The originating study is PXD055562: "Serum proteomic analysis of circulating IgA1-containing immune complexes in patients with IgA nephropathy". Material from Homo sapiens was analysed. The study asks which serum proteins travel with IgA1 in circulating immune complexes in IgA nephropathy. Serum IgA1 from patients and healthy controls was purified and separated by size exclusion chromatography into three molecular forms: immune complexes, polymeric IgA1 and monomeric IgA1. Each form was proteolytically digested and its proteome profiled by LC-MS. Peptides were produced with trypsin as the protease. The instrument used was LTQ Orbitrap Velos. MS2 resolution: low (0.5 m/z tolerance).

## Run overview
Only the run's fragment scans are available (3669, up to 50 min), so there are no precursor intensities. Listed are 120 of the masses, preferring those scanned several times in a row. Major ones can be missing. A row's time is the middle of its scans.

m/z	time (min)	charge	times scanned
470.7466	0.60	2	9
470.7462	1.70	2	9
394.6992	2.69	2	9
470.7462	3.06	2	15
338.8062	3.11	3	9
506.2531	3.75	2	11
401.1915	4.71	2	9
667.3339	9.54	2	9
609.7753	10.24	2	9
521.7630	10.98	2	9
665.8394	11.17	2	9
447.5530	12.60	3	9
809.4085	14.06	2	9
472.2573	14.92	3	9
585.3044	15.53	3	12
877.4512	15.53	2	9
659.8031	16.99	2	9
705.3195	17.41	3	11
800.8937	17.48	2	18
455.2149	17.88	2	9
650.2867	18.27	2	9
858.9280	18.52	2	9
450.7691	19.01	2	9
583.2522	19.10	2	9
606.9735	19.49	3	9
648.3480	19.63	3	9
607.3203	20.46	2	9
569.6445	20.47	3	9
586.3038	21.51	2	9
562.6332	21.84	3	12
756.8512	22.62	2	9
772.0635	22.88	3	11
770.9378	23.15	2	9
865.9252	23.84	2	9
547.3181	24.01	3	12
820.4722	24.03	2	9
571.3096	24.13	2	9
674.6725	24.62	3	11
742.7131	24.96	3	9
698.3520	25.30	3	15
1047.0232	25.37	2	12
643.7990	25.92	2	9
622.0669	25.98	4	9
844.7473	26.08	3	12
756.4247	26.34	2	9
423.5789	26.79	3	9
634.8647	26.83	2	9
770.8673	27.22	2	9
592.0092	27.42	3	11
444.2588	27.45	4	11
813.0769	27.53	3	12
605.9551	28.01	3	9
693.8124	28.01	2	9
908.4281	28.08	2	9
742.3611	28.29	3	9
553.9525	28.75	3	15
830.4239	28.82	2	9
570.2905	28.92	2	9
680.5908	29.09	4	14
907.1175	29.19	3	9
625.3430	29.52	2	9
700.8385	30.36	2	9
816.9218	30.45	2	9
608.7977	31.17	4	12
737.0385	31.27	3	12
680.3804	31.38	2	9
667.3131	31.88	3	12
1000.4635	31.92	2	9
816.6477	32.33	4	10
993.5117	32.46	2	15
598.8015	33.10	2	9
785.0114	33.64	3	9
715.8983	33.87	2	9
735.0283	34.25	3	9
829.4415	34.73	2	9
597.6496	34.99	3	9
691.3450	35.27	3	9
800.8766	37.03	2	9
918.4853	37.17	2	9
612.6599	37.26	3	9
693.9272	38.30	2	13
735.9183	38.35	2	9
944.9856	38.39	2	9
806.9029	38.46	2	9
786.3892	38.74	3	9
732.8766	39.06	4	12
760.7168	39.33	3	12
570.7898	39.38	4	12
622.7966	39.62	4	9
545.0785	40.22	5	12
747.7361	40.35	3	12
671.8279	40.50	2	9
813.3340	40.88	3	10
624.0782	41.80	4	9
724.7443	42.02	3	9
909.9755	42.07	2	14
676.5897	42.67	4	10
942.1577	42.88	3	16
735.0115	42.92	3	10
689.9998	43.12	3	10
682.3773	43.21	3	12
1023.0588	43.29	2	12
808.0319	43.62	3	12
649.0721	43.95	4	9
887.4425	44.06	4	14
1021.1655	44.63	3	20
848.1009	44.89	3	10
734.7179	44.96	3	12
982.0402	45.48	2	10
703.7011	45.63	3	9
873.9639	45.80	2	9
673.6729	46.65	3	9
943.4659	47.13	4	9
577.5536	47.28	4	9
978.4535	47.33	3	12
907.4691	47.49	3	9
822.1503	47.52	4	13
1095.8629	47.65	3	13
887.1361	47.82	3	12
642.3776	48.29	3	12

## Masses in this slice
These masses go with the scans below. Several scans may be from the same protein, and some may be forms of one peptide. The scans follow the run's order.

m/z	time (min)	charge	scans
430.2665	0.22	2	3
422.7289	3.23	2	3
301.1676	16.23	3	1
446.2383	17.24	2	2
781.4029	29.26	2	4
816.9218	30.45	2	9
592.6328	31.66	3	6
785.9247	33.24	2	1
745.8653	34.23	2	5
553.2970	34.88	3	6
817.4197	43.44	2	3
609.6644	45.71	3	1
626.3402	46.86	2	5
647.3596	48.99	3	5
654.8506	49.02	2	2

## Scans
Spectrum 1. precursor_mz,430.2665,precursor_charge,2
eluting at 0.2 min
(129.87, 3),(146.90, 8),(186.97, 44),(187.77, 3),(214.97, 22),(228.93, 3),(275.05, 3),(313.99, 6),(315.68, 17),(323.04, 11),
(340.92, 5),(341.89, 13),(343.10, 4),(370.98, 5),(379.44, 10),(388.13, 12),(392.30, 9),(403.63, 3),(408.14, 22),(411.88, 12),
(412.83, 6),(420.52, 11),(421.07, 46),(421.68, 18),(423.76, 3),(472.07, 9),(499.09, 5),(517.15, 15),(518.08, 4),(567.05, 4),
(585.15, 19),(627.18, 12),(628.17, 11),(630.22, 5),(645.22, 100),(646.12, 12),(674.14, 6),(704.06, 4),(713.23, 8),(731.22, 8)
Identified fragments: no assignments
Suggested sequence: unknown

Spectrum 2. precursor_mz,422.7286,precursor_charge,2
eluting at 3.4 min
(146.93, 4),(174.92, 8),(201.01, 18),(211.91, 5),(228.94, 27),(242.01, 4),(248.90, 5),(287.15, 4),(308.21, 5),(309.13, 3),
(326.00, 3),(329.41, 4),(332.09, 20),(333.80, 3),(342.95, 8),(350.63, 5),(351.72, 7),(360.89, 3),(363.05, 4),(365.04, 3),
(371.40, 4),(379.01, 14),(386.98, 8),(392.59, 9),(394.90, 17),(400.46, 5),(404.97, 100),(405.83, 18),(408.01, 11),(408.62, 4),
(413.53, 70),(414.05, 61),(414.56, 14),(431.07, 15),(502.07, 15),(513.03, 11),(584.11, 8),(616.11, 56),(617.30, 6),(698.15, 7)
Identified fragments:
ion	m/z
y1	146.93
y3	332.09
y4	431.07
y5	502.07
y6	616.11
y7++	365.04
b2	228.94
b3	342.95
b5	513.03
b6	584.11
b7	698.15
b3-NH3	326.00
a2	201.01
parent-H2O++	413.53
y6 M+1	617.30
Suggested sequence: DLNAVANK - near certain, 99%
From: Apolipoprotein B-100 (APOB, P04114)

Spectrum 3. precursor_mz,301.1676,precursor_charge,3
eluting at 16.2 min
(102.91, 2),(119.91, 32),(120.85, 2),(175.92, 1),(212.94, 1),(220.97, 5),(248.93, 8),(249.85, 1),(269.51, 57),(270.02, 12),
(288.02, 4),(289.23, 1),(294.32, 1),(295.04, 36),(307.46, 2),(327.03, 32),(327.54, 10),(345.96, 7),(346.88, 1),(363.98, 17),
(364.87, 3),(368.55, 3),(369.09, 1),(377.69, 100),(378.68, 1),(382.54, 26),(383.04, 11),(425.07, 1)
Identified fragments:
ion	m/z
y2	288.02
y4++	269.51
y5++	327.03
y6++	377.69
b2	248.93
b3	363.98
y6-H2O++	368.55
b3-H2O	345.96
a2	220.97
parent-H2O+++	295.04
immonium F	119.91
b3 M+1	364.87
Suggested sequence: FTDLHLR - near certain, 99%
From: Apolipoprotein B-100 (APOB, P04114)

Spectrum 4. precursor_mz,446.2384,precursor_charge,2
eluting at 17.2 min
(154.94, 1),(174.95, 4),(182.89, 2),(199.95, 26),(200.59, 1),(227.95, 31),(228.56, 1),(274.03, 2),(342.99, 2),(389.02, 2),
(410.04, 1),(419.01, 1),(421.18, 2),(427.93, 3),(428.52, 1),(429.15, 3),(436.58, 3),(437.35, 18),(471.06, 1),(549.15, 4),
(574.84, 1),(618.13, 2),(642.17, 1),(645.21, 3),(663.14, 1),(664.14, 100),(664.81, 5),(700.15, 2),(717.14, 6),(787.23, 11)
Identified fragments:
ion	m/z
y1	174.95
y2	274.03
y4	549.15
y5	664.14
b2	227.95
b3	342.99
b4	471.06
b5	618.13
b6	717.14
b6-NH3	700.15
a2	199.95
parent-H2O++	437.35
Suggested sequence: NIDQFVR - near certain, 99%
From: Apolipoprotein B-100 (APOB, P04114)

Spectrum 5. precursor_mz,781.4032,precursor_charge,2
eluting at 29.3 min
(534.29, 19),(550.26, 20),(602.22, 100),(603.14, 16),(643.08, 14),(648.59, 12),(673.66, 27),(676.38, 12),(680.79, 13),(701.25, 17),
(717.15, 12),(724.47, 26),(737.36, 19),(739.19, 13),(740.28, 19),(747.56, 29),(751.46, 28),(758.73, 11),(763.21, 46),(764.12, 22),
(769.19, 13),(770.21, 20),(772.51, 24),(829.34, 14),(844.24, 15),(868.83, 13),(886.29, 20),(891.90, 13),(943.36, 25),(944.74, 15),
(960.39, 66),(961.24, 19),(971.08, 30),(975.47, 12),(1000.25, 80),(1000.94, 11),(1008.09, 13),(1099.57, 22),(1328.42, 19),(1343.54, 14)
Identified fragments:
ion	m/z
y6	602.22
y7	701.25
y8	829.34
y9	886.29
y10	1000.25
y11	1099.57
y11++	550.26
b5	676.38
b8	960.39
b12	1328.42
b7-NH3	844.24
b8-NH3	943.36
a4	534.29
parent-H2O++	772.51
y6 M+1	603.14
b8 M+1	961.24
Suggested sequence: LYWVNGQVPDGVSK - near certain, 99%
From: Apolipoprotein B-100 (APOB, P04114)

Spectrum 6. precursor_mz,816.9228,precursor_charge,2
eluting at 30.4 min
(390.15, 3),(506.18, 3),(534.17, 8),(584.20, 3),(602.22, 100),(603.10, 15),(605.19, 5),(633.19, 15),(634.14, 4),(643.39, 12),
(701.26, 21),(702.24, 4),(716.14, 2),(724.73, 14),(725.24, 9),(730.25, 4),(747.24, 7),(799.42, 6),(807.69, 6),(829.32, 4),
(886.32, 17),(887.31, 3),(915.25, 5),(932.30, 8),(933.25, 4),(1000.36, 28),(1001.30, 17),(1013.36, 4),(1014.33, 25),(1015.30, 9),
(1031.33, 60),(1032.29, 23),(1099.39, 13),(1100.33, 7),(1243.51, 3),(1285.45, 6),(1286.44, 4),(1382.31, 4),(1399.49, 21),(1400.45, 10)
Against scan 5, the neutral mass is about 71.04 Da heavier. Recurring here: that scan's y6, y7, y8, y9, y10 and y11. Moved by the same mass: scan 5's b5 to 747.24 (b6 here), b8 to 1031.33 (b9 here), b12 to 1399.49 (b13 here).
Identified fragments:
ion	m/z
y4	390.15
y6	602.22
y7	701.26
y8	829.32
y9	886.32
y10	1000.36
y11	1099.39
y12	1285.45
y12++	643.39
y13++	724.73
b4	534.17
b5	633.19
b6	747.24
b8	932.30
b9	1031.33
b11	1243.51
b13	1399.49
y6-H2O	584.20
b6-NH3	730.25
b8-NH3	915.25
b9-H2O	1013.36
b9-NH3	1014.33
a4	506.18
a5	605.19
parent-H2O++	807.69
y6 M+1	603.10
b5 M+1	634.14
y7 M+1	702.24
y9 M+1	887.31
b8 M+1	933.25
y10 M+1	1001.30
b9-NH3 M+1	1015.30
b9 M+1	1032.29
y11 M+1	1100.33
y12 M+1	1286.44
b13 M+1	1400.45
Suggested sequence: ALYWVNGQVPDGVSK - near certain, 99%
From: Apolipoprotein B-100 (APOB, P04114)

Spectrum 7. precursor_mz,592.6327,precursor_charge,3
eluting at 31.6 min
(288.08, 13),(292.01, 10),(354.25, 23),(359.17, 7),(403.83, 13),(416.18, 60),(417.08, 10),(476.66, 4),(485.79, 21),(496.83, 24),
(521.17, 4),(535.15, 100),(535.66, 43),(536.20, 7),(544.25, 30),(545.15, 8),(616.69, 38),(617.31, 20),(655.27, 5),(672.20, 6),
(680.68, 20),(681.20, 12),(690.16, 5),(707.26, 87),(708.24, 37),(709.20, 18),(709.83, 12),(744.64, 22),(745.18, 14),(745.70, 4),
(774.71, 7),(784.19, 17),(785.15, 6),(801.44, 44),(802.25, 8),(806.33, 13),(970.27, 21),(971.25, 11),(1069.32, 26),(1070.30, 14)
Identified fragments:
ion	m/z
y2	288.08
y3	359.17
y4	416.18
y5	544.25
y6	707.26
y6++	354.25
y7	806.33
y7++	403.83
y8++	496.83
y13++	774.71
b6	655.27
b7	784.19
b8	970.27
b8++	485.79
b9	1069.32
b9++	535.15
b10++	616.69
b11++	680.68
b12++	709.83
b13++	744.64
b14++	801.44
y6-NH3	690.16
b8-H2O++	476.66
y4 M+1	417.08
y5 M+1	545.15
y6 M+1	708.24
b7 M+1	785.15
b8 M+1	971.25
b9 M+1	1070.30
Suggested sequence: NLQNNAEWVYQGAIR - near certain, 99%
From: Apolipoprotein B-100 (APOB, P04114)

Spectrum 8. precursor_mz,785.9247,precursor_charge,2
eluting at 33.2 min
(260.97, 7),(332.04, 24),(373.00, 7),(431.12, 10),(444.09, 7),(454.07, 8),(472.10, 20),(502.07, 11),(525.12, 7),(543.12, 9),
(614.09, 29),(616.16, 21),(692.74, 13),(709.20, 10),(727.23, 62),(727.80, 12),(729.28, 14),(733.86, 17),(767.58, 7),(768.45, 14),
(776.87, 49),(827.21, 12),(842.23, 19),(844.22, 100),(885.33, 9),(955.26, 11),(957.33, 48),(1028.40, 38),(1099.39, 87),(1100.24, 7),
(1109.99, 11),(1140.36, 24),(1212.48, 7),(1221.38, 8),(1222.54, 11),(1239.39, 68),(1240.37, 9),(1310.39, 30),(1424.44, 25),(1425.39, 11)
Compared with scan 2, the neutral mass is about 726.39 Da heavier. Shared peaks include that scan's y3, y4, y5 and y6. Shifted by that mass: that scan's b2 to 955.26 (b10 here), b5 to 1239.39 (b13 here), b6 to 1310.39 (b14 here), b7 to 1424.44 (b15 here).
Identified fragments:
ion	m/z
y2	260.97
y3	332.04
y4	431.12
y5	502.07
y6	616.16
y7	729.28
y8	844.22
y9	957.33
y10	1028.40
y11	1099.39
y12	1212.48
y14++	692.74
b5	472.10
b6	543.12
b7	614.09
b8	727.23
b9	842.23
b10	955.26
b12	1140.36
b13	1239.39
b14	1310.39
b15	1424.44
y8-NH3	827.21
b5-H2O	454.07
b6-H2O	525.12
b8-H2O	709.20
b13-H2O	1221.38
a5	444.09
parent-H2O++	776.87
y11 M+1	1100.24
b13 M+1	1240.37
b15 M+1	1425.39
Suggested sequence: VSDGIAALDLNAVANK - near certain, 99%
From: Apolipoprotein B-100 (APOB, P04114)

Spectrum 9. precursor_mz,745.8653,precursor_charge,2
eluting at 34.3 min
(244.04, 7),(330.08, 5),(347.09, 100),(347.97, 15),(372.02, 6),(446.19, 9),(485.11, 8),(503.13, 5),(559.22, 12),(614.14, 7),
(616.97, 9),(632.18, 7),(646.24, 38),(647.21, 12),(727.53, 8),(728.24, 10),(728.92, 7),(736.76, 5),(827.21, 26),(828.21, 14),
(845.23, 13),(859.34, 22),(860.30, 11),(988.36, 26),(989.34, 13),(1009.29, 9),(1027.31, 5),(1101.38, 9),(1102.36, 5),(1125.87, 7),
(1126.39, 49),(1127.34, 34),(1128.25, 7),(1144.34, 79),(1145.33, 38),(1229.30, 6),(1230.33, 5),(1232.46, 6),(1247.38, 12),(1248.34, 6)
Identified fragments:
ion	m/z
y2	244.04
y3	347.09
y4	446.19
y5	559.22
y6	646.24
y8	859.34
y9	988.36
y10	1101.38
y11	1232.46
y11++	616.97
b4	503.13
b5	632.18
b7	845.23
b10	1144.34
b11	1247.38
y3-NH3	330.08
b3-H2O	372.02
b4-H2O	485.11
b5-H2O	614.14
b7-H2O	827.21
b9-H2O	1027.31
b10-H2O	1126.39
b11-H2O	1229.30
y7-NH3 or b6-H2O	728.24
parent-H2O++	736.76
y6 M+1	647.21
y8 M+1	860.30
y9 M+1	989.34
y10 M+1	1102.36
b10-H2O M+1	1127.34
b10 M+1	1145.33
b11 M+1	1248.34
Suggested sequence: EEMLENVSLVCPK - near certain, 99%
From: Apolipoprotein B-100 (APOB, P04114)

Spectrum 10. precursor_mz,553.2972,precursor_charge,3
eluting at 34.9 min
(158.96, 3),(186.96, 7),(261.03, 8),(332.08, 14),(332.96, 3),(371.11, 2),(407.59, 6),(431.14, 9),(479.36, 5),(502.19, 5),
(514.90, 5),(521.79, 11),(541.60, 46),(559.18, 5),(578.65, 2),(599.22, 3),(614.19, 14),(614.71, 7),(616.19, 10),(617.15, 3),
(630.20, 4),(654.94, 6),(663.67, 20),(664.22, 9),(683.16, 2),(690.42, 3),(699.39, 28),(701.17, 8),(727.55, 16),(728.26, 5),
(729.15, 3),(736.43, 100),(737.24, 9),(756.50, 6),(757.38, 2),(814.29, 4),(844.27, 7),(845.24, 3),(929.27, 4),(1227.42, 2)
Compared with scan 8, the neutral mass is about 87.03 Da heavier. Shared peaks include that scan's y2, y3, y4, y5, y6 and y8. Shifted by that mass: scan 8's b5 to 559.18 (b6 here), b6 to 630.20 (b7 here), b7 to 701.17 (b8 here), b8 to 814.29 (b9 here), b9 to 929.27 (b10 here).
Identified fragments:
ion	m/z
y2	261.03
y3	332.08
y4	431.14
y5	502.19
y6	616.19
y8	844.27
y9++	479.36
y10++	514.90
y15++	736.43
b2	186.96
b6	559.18
b7	630.20
b8	701.17
b9	814.29
b9++	407.59
b10	929.27
b11++	521.79
b12++	578.65
b13	1227.42
b13++	614.19
b14++	663.67
b15++	699.39
b16++	756.50
y6-NH3	599.22
y15-H2O++	727.55
b4-H2O	371.11
b14-H2O++	654.94
b15-H2O++	690.42
a2	158.96
y11-H2O++ or y11-NH3++	541.60
y6 M+1	617.15
y8 M+1	845.24
Suggested sequence: SVSDGIAALDLNAVANK - near certain, 99%
From: Apolipoprotein B-100 (APOB, P04114)

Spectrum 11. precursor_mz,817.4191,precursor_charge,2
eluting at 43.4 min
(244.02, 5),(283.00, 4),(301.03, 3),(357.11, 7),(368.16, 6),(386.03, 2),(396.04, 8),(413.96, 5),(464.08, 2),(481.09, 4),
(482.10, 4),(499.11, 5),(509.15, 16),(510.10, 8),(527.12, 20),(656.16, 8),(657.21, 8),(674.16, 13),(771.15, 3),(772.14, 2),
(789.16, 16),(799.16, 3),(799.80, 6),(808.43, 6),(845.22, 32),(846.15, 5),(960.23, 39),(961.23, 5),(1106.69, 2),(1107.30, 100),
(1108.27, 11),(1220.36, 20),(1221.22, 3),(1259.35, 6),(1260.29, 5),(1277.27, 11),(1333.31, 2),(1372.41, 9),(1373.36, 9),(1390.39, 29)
Identified fragments:
ion	m/z
y2	244.02
y3	357.11
y7	845.22
y8	960.23
y9	1107.30
y10	1220.36
b3	301.03
b4	413.96
b5	527.12
b6	674.16
b7	789.16
b11	1277.27
b12	1390.39
b3-H2O	283.00
b4-H2O	396.04
b5-H2O	509.15
b6-H2O	656.16
b7-H2O	771.15
b11-H2O	1259.35
b12-H2O	1372.41
a4	386.03
a5	499.11
parent-H2O++	808.43
y7 M+1	846.15
y8 M+1	961.23
y9 M+1	1108.27
y10 M+1	1221.22
b12-H2O M+1	1373.36
Suggested sequence: EGNLIFDPNNYLPK - near certain, 99%
From: Apolipoprotein B-100 (APOB, P04114)

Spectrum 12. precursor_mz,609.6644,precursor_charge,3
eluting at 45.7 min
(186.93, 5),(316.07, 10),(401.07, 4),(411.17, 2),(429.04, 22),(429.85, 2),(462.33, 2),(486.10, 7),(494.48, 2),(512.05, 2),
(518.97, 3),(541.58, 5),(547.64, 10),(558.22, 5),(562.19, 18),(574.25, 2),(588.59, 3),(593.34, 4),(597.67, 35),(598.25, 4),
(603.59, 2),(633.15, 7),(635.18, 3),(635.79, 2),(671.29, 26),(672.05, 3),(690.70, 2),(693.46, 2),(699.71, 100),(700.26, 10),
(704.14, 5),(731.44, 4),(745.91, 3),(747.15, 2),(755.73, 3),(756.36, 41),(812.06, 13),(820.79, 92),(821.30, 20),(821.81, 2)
Identified fragments:
ion	m/z
y5	558.22
y6	671.29
y8++	462.33
y10++	562.19
y11++	597.67
y13++	700.26
y14++	756.36
y15++	820.79
y15+++	547.64
b2	186.93
b3	316.07
b4	429.04
b5	486.10
b6	633.15
b7	704.14
b12++	635.18
b14++	755.73
a4	401.07
y15-H2O++ or b15++	812.06
b4 M+1	429.85
Suggested sequence: GEELGFASLHDLQLLGK - very likely, 90%
From: Apolipoprotein B-100 (APOB, P04114)

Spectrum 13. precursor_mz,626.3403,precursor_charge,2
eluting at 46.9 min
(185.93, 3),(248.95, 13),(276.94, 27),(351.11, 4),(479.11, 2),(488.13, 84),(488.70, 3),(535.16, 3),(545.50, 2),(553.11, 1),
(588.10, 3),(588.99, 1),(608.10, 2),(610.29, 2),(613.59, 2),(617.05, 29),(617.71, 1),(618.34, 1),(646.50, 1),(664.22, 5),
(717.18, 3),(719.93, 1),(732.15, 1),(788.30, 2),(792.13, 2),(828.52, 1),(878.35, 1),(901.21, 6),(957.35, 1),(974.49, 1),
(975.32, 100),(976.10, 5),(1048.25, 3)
Identified fragments:
ion	m/z
y3	351.11
y5	535.16
y6	664.22
y9	975.32
y9++	488.13
b2	276.94
b5	588.10
b6	717.18
b8	901.21
b9	1048.25
y2-H2O	185.93
y9-H2O++	479.11
a2	248.95
parent-H2O++	617.05
b5 M+1	588.99
Suggested sequence: FEPTLEALFGK - very likely, 90%
From: Apolipoprotein B-100 (APOB, P04114)

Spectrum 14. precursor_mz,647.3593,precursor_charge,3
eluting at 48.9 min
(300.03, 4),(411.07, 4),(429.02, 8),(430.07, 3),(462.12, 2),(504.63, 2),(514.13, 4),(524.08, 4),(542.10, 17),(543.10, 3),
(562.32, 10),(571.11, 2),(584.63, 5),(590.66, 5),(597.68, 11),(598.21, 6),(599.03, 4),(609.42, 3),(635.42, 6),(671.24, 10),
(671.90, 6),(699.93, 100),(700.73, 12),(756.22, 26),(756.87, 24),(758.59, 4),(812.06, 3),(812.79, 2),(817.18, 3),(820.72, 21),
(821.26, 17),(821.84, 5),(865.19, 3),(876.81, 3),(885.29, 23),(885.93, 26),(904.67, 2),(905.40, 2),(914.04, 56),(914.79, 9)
Relative to scan 12, this peptide measures about 113.08 Da heavier. Shared peaks include that scan's y10++, y11++, y13++ and y15++. Moved by the same mass: that scan's b3 to 429.02 (b4 here), b4 to 542.10 (b5 here), b7 to 817.18 (b8 here).
Identified fragments:
ion	m/z
y10++	562.32
y11++	597.68
y13++	699.93
y14++	756.87
y15++	820.72
y16++	885.93
y17++	914.04
b4	429.02
b5	542.10
b8	817.18
b12++	635.42
b4-H2O	411.07
b5-H2O	524.08
y6 or y12++	671.24
b5 M+1	543.10
Suggested sequence: LGEELGFASLHDLQLLGK - very likely, 90%
From: Apolipoprotein B-100 (APOB, P04114)

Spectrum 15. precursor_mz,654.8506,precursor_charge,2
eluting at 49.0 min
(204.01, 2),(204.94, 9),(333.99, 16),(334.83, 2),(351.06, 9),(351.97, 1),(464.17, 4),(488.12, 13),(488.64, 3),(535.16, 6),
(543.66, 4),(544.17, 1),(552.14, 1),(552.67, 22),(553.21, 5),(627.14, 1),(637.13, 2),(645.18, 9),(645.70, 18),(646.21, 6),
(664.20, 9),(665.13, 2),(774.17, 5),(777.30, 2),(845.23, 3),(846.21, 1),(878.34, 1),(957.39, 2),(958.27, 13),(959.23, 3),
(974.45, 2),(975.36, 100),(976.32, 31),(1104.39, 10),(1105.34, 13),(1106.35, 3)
Relative to scan 13, the neutral mass is about 57.02 Da heavier. The peaks in common include scan 13's y3, y5, y6, y9 and y9++. Moved by the same mass: scan 13's b2 to 333.99 (b3 here), b5 to 645.18 (b6 here), b6 to 774.17 (b7 here), b8 to 958.27 (b9 here), b9 to 1105.34 (b10 here).
Identified fragments:
ion	m/z
y2	204.01
y3	351.06
y4	464.17
y5	535.16
y6	664.20
y9	975.36
y9++	488.12
y10	1104.39
y10++	552.67
b2	204.94
b3	333.99
b6	645.18
b7	774.17
b8	845.23
b9	958.27
b10	1105.34
y9-H2O	957.39
y10-H2O++	543.66
b6-H2O	627.14
parent-H2O++	645.70
y3 M+1	351.97
y6 M+1	665.13
b8 M+1	846.21
b9 M+1	959.23
y9 M+1	976.32
b10 M+1	1106.35
Suggested sequence: GFEPTLEALFGK - very likely, 90%
From: Apolipoprotein B-100 (APOB, P04114)

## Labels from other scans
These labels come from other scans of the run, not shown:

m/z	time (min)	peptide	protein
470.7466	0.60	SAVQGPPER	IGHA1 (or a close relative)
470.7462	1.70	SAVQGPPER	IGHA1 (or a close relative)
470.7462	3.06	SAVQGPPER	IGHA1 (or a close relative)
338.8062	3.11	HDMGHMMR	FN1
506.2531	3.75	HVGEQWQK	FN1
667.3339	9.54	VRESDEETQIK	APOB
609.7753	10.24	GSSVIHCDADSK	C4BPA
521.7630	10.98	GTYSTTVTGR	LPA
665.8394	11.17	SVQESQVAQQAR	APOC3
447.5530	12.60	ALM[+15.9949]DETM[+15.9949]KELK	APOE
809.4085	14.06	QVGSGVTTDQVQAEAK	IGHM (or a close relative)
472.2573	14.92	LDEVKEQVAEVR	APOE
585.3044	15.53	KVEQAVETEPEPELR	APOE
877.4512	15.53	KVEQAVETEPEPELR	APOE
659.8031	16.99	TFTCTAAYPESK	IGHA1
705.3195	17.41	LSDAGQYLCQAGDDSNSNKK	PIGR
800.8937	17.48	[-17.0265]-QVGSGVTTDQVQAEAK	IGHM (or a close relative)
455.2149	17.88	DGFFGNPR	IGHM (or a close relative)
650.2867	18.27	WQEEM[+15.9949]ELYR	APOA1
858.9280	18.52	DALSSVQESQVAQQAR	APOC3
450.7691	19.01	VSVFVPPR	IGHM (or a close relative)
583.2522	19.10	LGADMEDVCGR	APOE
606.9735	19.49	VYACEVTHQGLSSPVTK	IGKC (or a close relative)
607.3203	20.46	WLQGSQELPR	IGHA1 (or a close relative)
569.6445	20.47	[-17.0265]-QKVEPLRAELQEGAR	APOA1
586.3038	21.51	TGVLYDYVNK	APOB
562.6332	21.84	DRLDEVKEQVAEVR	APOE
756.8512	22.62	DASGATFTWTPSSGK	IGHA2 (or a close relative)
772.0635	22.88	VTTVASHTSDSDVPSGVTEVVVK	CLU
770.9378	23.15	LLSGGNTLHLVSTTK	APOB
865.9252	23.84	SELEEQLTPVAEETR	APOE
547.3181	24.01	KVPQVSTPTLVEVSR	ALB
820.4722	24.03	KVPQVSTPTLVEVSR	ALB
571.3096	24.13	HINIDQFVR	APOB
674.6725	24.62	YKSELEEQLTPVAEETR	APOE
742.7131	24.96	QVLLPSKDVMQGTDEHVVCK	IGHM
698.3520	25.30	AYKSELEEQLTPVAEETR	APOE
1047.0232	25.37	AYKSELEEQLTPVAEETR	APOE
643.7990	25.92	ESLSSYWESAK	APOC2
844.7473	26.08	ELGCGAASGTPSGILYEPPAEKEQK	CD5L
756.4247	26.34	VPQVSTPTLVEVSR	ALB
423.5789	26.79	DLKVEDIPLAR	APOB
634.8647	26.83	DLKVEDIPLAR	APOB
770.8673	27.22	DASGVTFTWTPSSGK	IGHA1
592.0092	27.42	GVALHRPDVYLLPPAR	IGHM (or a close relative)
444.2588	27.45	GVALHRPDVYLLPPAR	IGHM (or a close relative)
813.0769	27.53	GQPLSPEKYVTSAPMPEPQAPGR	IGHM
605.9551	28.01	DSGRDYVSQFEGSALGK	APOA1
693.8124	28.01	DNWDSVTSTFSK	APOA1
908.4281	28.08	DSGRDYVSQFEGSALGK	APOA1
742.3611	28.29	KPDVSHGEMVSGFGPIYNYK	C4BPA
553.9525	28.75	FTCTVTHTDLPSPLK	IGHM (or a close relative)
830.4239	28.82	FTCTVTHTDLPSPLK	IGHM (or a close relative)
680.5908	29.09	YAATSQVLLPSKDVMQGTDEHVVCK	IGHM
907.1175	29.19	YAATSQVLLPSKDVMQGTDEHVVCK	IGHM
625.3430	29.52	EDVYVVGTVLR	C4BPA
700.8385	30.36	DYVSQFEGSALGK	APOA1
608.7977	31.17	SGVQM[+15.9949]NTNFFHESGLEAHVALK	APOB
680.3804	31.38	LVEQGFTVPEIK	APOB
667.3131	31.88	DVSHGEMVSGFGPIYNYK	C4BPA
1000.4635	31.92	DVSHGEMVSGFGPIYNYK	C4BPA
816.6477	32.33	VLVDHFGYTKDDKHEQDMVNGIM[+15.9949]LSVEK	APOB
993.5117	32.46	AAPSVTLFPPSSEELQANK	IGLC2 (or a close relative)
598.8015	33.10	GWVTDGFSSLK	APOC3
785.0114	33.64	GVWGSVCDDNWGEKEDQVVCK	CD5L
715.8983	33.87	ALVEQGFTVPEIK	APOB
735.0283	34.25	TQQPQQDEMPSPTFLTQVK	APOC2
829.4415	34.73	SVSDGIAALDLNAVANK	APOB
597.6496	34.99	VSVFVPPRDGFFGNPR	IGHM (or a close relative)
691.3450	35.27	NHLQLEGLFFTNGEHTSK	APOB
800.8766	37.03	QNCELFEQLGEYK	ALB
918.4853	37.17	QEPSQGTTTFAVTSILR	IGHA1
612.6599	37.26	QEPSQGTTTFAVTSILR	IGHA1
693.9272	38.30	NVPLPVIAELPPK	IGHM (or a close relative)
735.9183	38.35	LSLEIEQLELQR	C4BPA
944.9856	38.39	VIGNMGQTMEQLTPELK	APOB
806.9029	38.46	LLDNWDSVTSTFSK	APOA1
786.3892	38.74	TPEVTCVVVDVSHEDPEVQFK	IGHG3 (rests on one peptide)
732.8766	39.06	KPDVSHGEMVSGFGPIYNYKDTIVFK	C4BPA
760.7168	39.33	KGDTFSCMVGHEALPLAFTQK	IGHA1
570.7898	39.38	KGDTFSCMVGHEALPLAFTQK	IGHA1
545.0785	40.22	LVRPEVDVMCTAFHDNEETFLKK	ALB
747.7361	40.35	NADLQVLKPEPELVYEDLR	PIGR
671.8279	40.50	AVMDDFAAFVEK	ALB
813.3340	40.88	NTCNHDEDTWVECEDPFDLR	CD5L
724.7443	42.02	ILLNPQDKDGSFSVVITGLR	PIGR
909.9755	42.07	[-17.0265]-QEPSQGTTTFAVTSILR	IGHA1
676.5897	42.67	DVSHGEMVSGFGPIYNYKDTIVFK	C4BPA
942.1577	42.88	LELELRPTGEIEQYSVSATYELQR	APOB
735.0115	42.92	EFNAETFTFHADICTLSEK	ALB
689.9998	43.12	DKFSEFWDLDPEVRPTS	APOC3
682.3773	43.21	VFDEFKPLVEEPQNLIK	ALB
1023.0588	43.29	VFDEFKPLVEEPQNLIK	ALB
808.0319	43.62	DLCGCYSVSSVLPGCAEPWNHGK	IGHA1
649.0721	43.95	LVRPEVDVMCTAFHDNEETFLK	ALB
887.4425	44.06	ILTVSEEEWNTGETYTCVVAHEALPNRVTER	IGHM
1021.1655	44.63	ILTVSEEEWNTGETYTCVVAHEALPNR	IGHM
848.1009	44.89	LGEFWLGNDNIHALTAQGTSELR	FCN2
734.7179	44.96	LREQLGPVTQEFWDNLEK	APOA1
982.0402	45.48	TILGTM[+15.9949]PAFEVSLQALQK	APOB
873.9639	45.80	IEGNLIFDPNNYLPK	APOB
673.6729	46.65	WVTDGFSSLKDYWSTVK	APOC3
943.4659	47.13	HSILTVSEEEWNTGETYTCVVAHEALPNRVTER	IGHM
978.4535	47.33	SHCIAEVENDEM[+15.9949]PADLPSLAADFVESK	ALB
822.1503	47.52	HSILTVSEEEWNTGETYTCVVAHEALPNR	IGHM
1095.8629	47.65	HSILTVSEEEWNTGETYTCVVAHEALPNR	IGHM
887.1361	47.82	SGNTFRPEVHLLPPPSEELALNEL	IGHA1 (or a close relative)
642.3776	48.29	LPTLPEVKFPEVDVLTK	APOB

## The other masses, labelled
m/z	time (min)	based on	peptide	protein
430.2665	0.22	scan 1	not assigned	-
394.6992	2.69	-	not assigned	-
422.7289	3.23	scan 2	DLNAVANK	APOB
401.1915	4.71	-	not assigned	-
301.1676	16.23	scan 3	FTDLHLR	APOB
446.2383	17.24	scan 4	NIDQFVR	APOB
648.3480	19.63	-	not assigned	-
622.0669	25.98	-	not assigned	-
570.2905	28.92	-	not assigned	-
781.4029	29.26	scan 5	LYWVNGQVPDGVSK	APOB
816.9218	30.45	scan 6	ALYWVNGQVPDGVSK	APOB
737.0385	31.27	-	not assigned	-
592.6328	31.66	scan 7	NLQNNAEWVYQGAIR	APOB
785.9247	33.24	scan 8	VSDGIAALDLNAVANK	APOB
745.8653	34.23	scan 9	EEMLENVSLVCPK	APOB
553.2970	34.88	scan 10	SVSDGIAALDLNAVANK	APOB
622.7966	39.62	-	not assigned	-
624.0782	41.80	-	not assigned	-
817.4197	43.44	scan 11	EGNLIFDPNNYLPK	APOB
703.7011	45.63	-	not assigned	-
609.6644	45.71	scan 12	GEELGFASLHDLQLLGK	APOB
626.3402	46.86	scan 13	FEPTLEALFGK	APOB
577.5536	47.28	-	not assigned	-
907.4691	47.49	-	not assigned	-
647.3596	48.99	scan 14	LGEELGFASLHDLQLLGK	APOB
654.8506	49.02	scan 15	GFEPTLEALFGK	APOB

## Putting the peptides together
- Scans 2, 3, 4, 5, 6, 7, 8, 9, 10, 11, 12, 13, 14 and 15: 14 peptides of Apolipoprotein B-100 (APOB, P04114). These scans cover residues 29-41, 656-669, 696-707, 718-732, 780-797, 2103-2109, 3830-3846, 3983-3989 and 4107-4121 of its 4563 residues.